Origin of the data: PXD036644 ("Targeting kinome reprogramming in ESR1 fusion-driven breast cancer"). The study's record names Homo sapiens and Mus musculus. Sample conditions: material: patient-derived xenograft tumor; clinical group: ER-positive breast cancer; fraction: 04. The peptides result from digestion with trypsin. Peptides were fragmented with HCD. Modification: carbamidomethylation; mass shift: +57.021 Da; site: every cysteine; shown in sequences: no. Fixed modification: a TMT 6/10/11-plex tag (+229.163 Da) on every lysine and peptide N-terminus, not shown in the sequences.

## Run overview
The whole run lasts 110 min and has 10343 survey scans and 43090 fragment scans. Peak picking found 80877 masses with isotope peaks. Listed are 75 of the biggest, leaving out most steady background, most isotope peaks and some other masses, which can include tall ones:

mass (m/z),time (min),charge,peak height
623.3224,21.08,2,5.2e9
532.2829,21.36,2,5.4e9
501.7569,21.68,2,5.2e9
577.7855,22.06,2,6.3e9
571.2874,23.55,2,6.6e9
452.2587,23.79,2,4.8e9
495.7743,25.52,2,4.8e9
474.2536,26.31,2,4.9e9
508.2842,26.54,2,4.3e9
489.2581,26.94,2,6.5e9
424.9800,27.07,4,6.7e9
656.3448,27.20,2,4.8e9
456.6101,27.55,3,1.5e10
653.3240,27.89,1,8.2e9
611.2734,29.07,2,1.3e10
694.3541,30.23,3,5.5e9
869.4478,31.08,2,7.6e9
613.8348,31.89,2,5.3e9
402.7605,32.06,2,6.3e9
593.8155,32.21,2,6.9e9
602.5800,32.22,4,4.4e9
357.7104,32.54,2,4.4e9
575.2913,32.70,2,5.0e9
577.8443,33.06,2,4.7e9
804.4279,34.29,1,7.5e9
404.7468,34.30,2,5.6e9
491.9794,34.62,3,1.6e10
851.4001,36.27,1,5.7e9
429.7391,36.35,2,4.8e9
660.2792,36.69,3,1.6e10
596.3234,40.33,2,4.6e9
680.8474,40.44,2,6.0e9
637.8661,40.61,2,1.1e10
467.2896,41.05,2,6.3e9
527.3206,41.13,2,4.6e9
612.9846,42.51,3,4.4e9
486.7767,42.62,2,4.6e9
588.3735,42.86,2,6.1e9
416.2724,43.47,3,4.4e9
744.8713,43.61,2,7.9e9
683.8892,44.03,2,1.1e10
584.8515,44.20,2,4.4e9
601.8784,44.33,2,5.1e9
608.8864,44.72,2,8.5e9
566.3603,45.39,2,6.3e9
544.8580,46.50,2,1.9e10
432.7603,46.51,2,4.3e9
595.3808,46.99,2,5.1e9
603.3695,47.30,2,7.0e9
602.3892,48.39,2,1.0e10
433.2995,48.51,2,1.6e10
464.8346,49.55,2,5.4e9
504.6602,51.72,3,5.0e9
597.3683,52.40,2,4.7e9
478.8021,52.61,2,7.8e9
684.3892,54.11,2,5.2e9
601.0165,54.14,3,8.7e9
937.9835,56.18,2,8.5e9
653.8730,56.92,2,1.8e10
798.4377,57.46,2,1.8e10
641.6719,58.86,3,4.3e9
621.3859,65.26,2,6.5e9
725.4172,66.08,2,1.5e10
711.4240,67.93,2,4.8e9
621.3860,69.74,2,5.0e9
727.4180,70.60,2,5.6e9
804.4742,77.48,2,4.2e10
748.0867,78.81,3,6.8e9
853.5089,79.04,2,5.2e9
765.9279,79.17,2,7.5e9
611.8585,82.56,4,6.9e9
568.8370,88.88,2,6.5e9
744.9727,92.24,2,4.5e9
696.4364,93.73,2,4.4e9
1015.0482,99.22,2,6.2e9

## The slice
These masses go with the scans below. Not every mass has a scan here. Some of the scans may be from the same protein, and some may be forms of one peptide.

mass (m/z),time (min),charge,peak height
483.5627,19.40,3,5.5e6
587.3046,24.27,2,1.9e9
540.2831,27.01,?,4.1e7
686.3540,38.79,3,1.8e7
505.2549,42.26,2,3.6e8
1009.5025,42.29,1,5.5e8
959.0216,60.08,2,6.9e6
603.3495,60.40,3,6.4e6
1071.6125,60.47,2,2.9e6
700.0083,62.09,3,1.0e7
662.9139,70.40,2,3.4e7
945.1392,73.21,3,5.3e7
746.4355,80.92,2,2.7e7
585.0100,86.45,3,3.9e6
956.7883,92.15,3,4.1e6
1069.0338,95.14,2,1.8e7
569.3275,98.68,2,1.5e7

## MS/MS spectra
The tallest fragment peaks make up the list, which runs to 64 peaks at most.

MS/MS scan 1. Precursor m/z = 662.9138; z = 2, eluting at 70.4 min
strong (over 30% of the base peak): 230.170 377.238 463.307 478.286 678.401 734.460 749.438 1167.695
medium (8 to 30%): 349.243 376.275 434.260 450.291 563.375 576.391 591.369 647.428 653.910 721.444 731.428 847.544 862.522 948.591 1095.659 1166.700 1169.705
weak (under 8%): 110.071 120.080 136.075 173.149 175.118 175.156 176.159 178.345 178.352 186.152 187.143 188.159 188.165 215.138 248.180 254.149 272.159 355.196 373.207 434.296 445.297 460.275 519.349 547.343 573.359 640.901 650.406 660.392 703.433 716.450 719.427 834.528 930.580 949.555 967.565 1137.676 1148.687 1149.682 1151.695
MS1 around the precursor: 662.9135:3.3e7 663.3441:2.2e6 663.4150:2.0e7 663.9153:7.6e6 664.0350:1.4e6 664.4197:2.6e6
Putative IDs:
1) FTISAISK 99%
Ions assigned:
ion	m/z
Imm-F	120.080
TI-CO internal	187.143
TI internal	215.138
intact tag	230.170
ISA-H2O internal	254.149
ISA internal	272.159
a1	349.243
TISA internal	373.207
y1	376.275
b1	377.238
y2-H2O	445.297
a2	450.291
b2-H2O	460.275
y2	463.307
b2	478.286
a3	563.375
b3-H2O	573.359
y3	576.391
b3	591.369
y4	647.428
a4	650.406
parent-H2O++	653.910
b4-H2O	660.392
b4	678.401
y5-H2O	716.450
a5	721.444
b5-H2O	731.428
y5	734.460
b5	749.438
a6	834.528
y6	847.544
b6	862.522
y7-H2O	930.580
y7	948.591
b7	949.555

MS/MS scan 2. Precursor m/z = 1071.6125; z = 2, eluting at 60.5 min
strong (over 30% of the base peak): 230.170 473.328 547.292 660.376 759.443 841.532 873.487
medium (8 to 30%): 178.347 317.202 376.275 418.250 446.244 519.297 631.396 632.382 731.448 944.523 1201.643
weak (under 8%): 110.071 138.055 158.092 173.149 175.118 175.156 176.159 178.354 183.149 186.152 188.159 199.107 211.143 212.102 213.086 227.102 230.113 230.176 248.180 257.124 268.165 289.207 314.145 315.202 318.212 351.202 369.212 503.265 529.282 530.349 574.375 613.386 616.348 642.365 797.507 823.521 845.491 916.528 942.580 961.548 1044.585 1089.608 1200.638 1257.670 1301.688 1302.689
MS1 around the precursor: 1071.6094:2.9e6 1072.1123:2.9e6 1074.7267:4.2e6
Putative IDs:
1) SETLVNAQQTPLGTPK 99%
Ions assigned:
ion	m/z
PL-CO internal	183.149
TP internal	199.107
PL internal	211.143
QT-H2O internal	212.102
QT internal	230.113
intact tag	230.170
QQ internal	257.124
PLG internal	268.165
a1	289.207
NAQ internal	314.145
b1	317.202
TPLG internal	369.212
y1	376.275
a2	418.250
b2	446.244
y2	473.328
a3	519.297
b3-H2O	529.282
b3	547.292
y3	574.375
y4-H2O	613.386
y4	631.396
a4	632.382
b4-H2O	642.365
b4	660.376
a5	731.448
b5	759.443
y6-H2O	823.521
y6	841.532
a6	845.491
b6	873.487
a7	916.528
y7	942.580
b7	944.523
b9	1200.638
b9 iso1	1201.643
b10	1301.688
b10 iso1	1302.689

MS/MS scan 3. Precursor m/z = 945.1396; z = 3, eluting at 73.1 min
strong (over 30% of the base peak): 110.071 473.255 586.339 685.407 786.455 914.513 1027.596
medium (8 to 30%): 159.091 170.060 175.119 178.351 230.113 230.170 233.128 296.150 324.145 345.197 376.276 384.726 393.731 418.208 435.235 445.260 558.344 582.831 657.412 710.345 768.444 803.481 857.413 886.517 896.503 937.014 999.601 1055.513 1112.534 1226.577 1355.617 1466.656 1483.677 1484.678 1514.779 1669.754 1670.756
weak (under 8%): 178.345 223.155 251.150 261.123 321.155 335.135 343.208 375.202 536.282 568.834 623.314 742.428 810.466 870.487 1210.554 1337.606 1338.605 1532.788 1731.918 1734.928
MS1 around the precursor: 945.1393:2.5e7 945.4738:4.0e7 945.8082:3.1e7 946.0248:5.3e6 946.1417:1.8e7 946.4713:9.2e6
Putative IDs:
1) DQLVTQLHWQENGPTFSSTPYR 99%
Ions assigned:
ion	m/z
Imm-H	110.071
Imm-W	159.091
y1	175.119
LH-CO internal	223.155
TQ internal	230.113
intact tag	230.170
PY-CO internal	233.128
LH internal	251.150
PY internal	261.123
HW-CO internal	296.150
y2-NH3	321.155
HW internal	324.145
b1	345.197
y3-NH3	418.208
y3	435.235
a2	445.260
b2	473.255
y4	536.282
a3	558.344
b8++	582.831
b3	586.339
y5	623.314
a4	657.412
b4	685.407
y6	710.345
b5-H2O	768.444
b5	786.455
y7	857.413
a6	886.517
b6-H2O	896.503
b6	914.513
a7	999.601
b7	1027.596
y9	1055.513
y10	1112.534
y11	1226.577
y12-H2O	1337.606
y12-NH3	1338.605
y12	1355.617
y13-NH3	1466.656
y13	1483.677
y13 iso1	1484.678
y14	1669.754
y14 iso1	1670.756

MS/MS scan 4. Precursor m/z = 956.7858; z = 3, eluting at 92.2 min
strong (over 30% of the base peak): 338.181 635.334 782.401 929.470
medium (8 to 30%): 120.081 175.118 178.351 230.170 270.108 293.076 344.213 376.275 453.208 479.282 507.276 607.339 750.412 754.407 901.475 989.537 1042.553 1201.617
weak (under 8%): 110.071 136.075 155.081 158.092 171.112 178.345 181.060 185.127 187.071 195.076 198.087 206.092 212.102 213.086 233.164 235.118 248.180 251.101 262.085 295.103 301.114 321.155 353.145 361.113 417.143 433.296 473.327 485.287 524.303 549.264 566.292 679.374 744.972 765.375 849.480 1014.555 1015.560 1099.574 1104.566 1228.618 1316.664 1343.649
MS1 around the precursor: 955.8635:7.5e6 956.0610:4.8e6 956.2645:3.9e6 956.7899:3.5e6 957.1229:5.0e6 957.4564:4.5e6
Putative IDs:
1) NYQFFIGENM(ox)NPDGM(ox)VALLDYR 99%
Ions assigned:
ion	m/z
Imm-F	120.081
Imm-Y	136.075
y1-NH3	158.092
IG internal	171.112
y1	175.118
AL internal	185.127
GE internal	187.071
NP internal	212.102
PD internal	213.086
intact tag	230.170
NM(ox) internal	262.085
PDG internal	270.108
GEN internal	301.114
y2-NH3	321.155
y2	338.181
b1	344.213
PDGM(ox) internal	417.143
y3	453.208
a2	479.282
b2	507.276
y4-NH3	549.264
y4	566.292
a3	607.339
b3	635.334
y5	679.374
y6	750.412
a4	754.407
b4-NH3	765.375
b4	782.401
y7	849.480
a5	901.475
b5	929.470
y9-CH4SO	989.537
a6	1014.555
a6 iso1	1015.560
b6	1042.553
b7	1099.574
y10-CH4SO	1104.566
y11-CH4SO	1201.617
b8	1228.618

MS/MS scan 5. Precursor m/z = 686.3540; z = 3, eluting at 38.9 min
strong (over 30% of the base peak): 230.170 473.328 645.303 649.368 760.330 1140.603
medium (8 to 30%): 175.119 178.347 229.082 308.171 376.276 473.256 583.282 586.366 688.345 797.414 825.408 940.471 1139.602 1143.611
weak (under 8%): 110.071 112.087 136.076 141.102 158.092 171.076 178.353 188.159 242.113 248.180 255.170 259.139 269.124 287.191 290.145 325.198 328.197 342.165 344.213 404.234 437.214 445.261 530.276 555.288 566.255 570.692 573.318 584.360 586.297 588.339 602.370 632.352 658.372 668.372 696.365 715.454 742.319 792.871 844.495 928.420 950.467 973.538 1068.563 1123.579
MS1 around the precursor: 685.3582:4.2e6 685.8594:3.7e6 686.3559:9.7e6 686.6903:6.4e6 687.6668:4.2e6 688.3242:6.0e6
Putative IDs:
1) GGEGDDPAREELEPK 99%
Ions assigned:
ion	m/z
Imm-R-NH3	112.087
intact tag	230.170
b1	287.191
PAR internal	325.198
b2	344.213
y1	376.276
a3	445.261
b3	473.256
y2	473.328
b4	530.276
PAREE internal	583.282
y3-H2O	584.360
y3	602.370
b5	645.303
y9++	649.368
PAREEL internal	696.365
y4	715.454
b6-H2O	742.319
b6	760.330
b13++	792.871
y5	844.495
b8	928.420
y6	973.538

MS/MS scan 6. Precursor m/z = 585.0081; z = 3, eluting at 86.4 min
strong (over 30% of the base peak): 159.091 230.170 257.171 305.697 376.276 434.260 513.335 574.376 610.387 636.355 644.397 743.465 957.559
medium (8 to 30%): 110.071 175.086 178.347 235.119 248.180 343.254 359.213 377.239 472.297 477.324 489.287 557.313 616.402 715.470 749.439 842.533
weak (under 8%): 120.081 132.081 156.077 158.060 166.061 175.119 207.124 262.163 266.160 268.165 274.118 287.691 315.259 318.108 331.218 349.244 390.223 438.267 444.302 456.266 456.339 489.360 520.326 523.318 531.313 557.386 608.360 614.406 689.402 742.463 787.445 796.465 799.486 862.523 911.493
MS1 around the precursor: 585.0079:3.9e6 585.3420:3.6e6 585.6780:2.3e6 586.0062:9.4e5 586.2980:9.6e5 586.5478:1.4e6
Putative IDs:
1) FGPLVVDWPHK 99%
Ions assigned:
ion	m/z
Imm-H	110.071
Imm-F	120.081
Imm-W	159.091
PH-CO internal	207.124
intact tag	230.170
PH internal	235.119
y2++	257.171
GPL internal	268.165
y3++	305.697
a1	349.244
y1	376.276
b1	377.239
y4-NH3++	390.223
b2	434.260
y2	513.335
b3	531.313
y3	610.387
a4	616.402
b4	644.397
a5	715.470
b5	743.465
y4	796.465
b6	842.533
y5	911.493
b7	957.559

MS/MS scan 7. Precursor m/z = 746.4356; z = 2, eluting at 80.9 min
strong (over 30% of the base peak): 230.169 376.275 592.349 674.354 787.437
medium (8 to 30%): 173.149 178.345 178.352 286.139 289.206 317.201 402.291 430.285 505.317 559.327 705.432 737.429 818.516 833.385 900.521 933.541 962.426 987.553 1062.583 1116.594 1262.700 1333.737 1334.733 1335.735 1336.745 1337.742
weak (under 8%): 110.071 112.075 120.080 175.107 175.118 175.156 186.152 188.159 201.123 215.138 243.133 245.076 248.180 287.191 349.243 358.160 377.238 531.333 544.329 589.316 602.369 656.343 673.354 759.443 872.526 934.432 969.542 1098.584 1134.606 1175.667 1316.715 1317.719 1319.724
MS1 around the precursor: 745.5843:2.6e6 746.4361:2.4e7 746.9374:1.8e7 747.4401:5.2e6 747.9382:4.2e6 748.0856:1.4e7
Putative IDs:
1) SLEDLLSEK 99%
Ions assigned:
ion	m/z
LS internal	201.123
LE-CO internal	215.138
intact tag	230.169
LE internal	243.133
ED internal	245.076
a1	289.206
b1	317.201
LED internal	358.160
y1	376.275
a2	402.291
b2	430.285
y2	505.317
a3	531.333
b3	559.327
y3	592.349
b4-H2O	656.343
b4	674.354
y4	705.432
parent-H2O++	737.429
a5	759.443
b5	787.437
y5	818.516
a6	872.526
b6	900.521
y6	933.541
b7-H2O	969.542
b7	987.553
y7	1062.583
b8-H2O	1098.584
b8	1116.594
y8	1175.667

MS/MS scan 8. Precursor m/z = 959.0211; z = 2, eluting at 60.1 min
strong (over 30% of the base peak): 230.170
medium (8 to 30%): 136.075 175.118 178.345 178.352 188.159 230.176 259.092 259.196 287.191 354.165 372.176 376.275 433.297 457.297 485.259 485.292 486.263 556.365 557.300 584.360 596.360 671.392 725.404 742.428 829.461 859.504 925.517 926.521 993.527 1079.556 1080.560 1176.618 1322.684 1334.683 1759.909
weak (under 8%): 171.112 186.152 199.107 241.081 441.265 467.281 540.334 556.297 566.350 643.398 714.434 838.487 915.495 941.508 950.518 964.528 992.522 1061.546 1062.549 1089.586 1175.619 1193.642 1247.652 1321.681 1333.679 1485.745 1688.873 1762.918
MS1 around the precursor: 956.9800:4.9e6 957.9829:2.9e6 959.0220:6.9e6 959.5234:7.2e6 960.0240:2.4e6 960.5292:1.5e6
Putative IDs:
1) GPTVSASYSLEYGK 99%
Ions assigned:
ion	m/z
Imm-Y	136.075
intact tag	230.170
a1	259.196
b1	287.191
y1	376.275
y2	433.297
a3	457.297
b3-H2O	467.281
b3	485.292
a4	556.365
b4-H2O	566.350
b4	584.360
y3	596.360
a5	643.398
b5	671.392
a6	714.434
y4	725.404
b6	742.428
b7	829.461
y5	838.487
y6	925.517
y6 iso1	926.521
a8	964.528
b8	992.522
b8 iso1	993.527
b9-H2O	1061.546
b9-H2O iso1	1062.549
b9	1079.556
b9 iso1	1080.560
y8	1175.619
y8 iso1	1176.618
b11	1321.681
y10	1333.679

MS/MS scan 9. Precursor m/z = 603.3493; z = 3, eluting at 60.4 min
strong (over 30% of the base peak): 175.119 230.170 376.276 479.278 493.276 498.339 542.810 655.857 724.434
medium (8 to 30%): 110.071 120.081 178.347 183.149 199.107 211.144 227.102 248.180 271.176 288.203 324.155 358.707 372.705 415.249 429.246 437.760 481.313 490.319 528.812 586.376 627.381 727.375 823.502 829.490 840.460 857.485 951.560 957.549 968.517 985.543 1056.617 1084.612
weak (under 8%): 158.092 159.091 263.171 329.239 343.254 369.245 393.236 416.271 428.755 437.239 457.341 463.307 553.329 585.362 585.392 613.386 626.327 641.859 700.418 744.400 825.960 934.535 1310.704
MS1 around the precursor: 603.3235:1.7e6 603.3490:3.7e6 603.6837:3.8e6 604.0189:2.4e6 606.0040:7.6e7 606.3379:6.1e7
Putative IDs:
1) RPCTIQVPEPILR 99%
Ions assigned:
ion	m/z
y1-NH3	158.092
y1	175.119
PI-CO internal	183.149
PE-CO internal	199.107
PI internal	211.144
PE internal	227.102
intact tag	230.170
y2-NH3	271.176
y2	288.203
PEP internal	324.155
b4++	372.705
b5++	429.246
PEPI internal	437.239
y4-NH3	481.313
b6++	493.276
y4	498.339
b7++	542.810
b3-NH3	626.327
y5	627.381
b9++	655.857
y6	724.434
b4-NH3	727.375
b4	744.400
y7	823.502
a5	829.490
b5-NH3	840.460
b5	857.485
y8-NH3	934.535
y8	951.560
a6	957.549
b6-NH3	968.517
b6	985.543
a7	1056.617
b7	1084.612
b9	1310.704

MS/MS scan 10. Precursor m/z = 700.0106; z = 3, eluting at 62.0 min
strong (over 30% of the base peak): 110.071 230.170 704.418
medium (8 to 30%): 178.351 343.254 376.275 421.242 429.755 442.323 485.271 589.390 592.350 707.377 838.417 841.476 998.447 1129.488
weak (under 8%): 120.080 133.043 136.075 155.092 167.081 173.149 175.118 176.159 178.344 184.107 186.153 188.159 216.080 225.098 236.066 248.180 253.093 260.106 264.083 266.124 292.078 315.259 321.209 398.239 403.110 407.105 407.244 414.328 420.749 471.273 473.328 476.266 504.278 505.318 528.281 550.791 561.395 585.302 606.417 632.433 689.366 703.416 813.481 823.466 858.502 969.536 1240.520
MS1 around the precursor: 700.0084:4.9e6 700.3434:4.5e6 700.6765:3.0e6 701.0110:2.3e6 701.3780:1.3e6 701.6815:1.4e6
Putative IDs:
1) LVFDHQMCMDSEK 99%
Ions assigned:
ion	m/z
Imm-H	110.071
Imm-F	120.080
Imm-C(cam)	133.043
DH-CO internal	225.098
intact tag	230.170
DH internal	253.093
QM internal	260.106
MC-CO internal	264.083
HQ internal	266.124
MC internal	292.078
a1	315.259
b1	343.254
y1	376.275
CMD internal	407.105
a2	414.328
b5++	421.242
b2	442.323
b6-H2O++	476.266
b6++	485.271
y2	505.318
b7++	550.791
a3	561.395
b3	589.390
y3	592.350
y4-H2O	689.366
b4	704.418
y4	707.377
a5	813.481
b5-H2O	823.466
y5	838.417
b5	841.476
b6	969.536
y6	998.447
y7	1129.488
y8-NH3	1240.520

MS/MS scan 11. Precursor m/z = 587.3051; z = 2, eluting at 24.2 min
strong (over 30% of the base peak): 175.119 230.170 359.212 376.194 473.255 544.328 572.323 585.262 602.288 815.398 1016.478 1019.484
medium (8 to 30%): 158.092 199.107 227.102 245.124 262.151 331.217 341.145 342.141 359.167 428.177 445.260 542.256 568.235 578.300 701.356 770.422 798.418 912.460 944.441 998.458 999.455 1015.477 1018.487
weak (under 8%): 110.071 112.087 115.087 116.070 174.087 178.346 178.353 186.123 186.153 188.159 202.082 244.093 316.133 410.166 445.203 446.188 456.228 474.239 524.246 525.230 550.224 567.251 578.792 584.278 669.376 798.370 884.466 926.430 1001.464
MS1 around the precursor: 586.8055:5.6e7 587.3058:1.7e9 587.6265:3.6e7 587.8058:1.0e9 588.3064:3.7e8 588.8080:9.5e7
Putative IDs:
1) ENVPENSR 99%
Ions assigned:
ion	m/z
Imm-R-NH3	112.087
y1-NH3	158.092
NS-CO internal	174.087
y1	175.119
PE-CO internal	199.107
NS internal	202.082
PE internal	227.102
intact tag	230.170
EN internal	244.093
y2-NH3	245.124
y2	262.151
a1	331.217
PEN internal	341.145
y3-NH3	359.167
b1	359.212
y3	376.194
PENS internal	428.177
a2	445.260
b2-NH3	456.228
b2	473.255
a3	544.328
b3	572.323
parent-H2O++	578.300
parent-NH3++	578.792
y5-H2O	584.278
y5-NH3	585.262
y5	602.288
b4	669.376
y6	701.356
a5	770.422
y7-NH3	798.370
b5	798.418
y7	815.398
a6	884.466
b6	912.460

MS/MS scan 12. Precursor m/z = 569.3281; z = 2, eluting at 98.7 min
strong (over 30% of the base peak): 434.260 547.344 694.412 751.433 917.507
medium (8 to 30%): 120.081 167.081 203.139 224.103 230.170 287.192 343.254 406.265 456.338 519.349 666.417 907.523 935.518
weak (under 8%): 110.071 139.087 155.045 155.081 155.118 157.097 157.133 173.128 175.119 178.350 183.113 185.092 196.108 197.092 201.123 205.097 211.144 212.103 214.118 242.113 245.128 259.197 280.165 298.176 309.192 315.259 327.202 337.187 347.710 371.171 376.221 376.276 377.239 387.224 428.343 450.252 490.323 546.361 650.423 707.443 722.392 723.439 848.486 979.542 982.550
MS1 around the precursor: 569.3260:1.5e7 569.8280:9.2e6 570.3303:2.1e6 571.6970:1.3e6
Putative IDs:
1) GFLFGPSLA 99%
Ions assigned:
ion	m/z
Imm-F	120.081
GP internal	155.081
PS-CO internal	157.097
PS-H2O internal	167.081
SL-CO internal	173.128
SL-H2O internal	183.113
PS internal	185.092
SL internal	201.123
y2	203.139
FG internal	205.097
GPS-H2O internal	224.103
intact tag	230.170
GPS internal	242.113
a1	259.197
PSL-H2O internal	280.165
b1	287.192
PSL internal	298.176
y4	387.224
a2	406.265
b2	434.260
a3	519.349
b3	547.344
a4	666.417
b4	694.412
a5	723.439
b5	751.433
b6	848.486
a7	907.523
b7-H2O	917.507
b7	935.518

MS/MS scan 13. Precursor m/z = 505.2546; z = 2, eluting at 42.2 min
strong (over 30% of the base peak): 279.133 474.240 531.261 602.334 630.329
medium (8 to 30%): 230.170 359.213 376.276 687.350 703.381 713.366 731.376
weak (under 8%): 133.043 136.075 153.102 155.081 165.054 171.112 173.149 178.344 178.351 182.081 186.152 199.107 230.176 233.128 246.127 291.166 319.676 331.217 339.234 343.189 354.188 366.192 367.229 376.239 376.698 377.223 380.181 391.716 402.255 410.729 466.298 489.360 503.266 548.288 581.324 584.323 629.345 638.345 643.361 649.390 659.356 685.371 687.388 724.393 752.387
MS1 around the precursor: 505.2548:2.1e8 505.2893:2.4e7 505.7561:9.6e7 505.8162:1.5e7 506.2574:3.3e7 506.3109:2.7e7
Putative IDs:
1) EDGVTPY 99%
Ions assigned:
ion	m/z
Imm-Y	136.075
TP-CO internal	171.112
y1	182.081
TP internal	199.107
intact tag	230.170
y2	279.133
a1	331.217
b1	359.213
y3	380.181
b2	474.240
a3	503.266
b3	531.261
a4	602.334
b4	630.329
a5	703.381
b5-H2O	713.366
b5	731.376

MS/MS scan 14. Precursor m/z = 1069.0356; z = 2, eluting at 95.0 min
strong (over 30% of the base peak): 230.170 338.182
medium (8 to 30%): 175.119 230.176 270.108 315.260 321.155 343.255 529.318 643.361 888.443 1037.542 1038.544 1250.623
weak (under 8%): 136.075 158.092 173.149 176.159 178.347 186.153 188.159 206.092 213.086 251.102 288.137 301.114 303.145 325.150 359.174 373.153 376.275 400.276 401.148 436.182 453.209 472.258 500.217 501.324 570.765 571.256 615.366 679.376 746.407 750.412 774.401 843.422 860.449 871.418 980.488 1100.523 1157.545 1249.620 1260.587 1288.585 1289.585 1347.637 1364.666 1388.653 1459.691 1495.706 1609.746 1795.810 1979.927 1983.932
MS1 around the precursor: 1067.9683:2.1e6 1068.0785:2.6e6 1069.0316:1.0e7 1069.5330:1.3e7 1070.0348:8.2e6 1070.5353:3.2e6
Compared with scan 4, this peptide measures about 731.28 Da lighter. The peaks in common include that scan's y1, y2, y3, y5 and y6.
Putative IDs:
1) IGENMNPDGMVALLDYR 99%
Ions assigned:
ion	m/z
Imm-Y	136.075
y1-NH3	158.092
y1	175.119
PD internal	213.086
intact tag	230.170
PDG internal	270.108
GMV internal	288.137
GEN internal	301.114
a1	315.260
y2-NH3	321.155
y2	338.182
b1	343.255
GMVA internal	359.174
b2	400.276
PDGM internal	401.148
y3-NH3	436.182
y3	453.209
PDGMV internal	500.217
a3	501.324
b3	529.318
PDGMVA internal	571.256
a4	615.366
b4	643.361
y5	679.376
a5	746.407
y6	750.412
b5	774.401
a6	860.449
b6-NH3	871.418
b6	888.443
y9	1037.542
y9 iso1	1038.544
b8	1100.523
b9	1157.545
y11	1249.620
a10	1260.587
b10	1288.585
b10 iso1	1289.585

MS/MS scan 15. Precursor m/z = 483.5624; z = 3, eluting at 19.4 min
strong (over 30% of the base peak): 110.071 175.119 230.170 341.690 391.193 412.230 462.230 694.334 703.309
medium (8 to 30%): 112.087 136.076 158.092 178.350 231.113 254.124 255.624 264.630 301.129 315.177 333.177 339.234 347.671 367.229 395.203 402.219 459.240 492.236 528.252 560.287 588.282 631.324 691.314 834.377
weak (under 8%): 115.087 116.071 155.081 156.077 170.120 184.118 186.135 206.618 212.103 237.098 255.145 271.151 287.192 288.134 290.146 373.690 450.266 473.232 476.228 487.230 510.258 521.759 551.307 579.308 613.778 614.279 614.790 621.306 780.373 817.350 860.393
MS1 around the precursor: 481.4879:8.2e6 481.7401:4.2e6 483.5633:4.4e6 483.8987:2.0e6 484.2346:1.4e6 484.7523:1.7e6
Putative IDs:
1) GDGEDNRPGM(ox)R 99%
Ions assigned:
ion	m/z
Imm-R-NH3	112.087
y1-NH3	158.092
y1	175.119
intact tag	230.170
b1	287.192
y3-CH4SO	315.177
y6-CH4SO++	341.690
y6++	373.690
b2	402.219
y4-CH4SO	412.230
b3	459.240
parent-CH4SO+++	462.230
y4	476.228
b7++	487.230
a4	560.287
b4	588.282
b5	703.309
b6	817.350

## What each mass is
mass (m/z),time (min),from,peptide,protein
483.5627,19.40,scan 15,GDGEDNRPGM(ox)R,MKLN1
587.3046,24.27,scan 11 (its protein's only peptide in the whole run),ENVPENSR,SH3BGRL (rests on one peptide)
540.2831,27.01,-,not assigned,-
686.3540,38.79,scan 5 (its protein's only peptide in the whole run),GGEGDDPAREELEPK,KDM5C (rests on one peptide)
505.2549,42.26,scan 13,EDGVTPY,TPT1
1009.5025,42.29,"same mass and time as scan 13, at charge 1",EDGVTPY,TPT1
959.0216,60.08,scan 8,GPTVSASYSLEYGK,Aprt
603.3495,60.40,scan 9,RPCTIQVPEPILR,DHX30
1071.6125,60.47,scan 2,SETLVNAQQTPLGTPK,Palm
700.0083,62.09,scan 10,LVFDHQMCMDSEK,MKLN1
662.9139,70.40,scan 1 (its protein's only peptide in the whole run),FTISAISK,Fcrl2 (rests on one peptide)
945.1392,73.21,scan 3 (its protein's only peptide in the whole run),DQLVTQLHWQENGPTFSSTPYR,PREB (rests on one peptide)
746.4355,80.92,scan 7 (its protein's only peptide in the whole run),SLEDLLSEK,MTUS1 (or a close relative) (rests on one peptide)
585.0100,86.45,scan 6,FGPLVVDWPHK,CPEB2 (or a close relative)
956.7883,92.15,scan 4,NYQFFIGENM(ox)NPDGM(ox)VALLDYR,TPT1
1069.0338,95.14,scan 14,IGENMNPDGMVALLDYR,TPT1
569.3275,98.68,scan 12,GFLFGPSLA,Aprt

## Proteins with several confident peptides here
- Scans 4, 13 and 14: 3 peptides of Translationally-controlled tumor protein (TPT1, P13693, Homo sapiens). These scans cover residues 131-159 of its 172 residues.
- Scans 8 and 12: 2 peptides of Adenine phosphoribosyltransferase (Aprt, P08030, Mus musculus). These scans cover residues 68-76 and 94-107 of its 180 residues.
- Scans 10 and 15: 2 peptides of Muskelin (MKLN1, Q9UL63, Homo sapiens). These scans cover residues 261-271 and 386-398 of its 735 residues.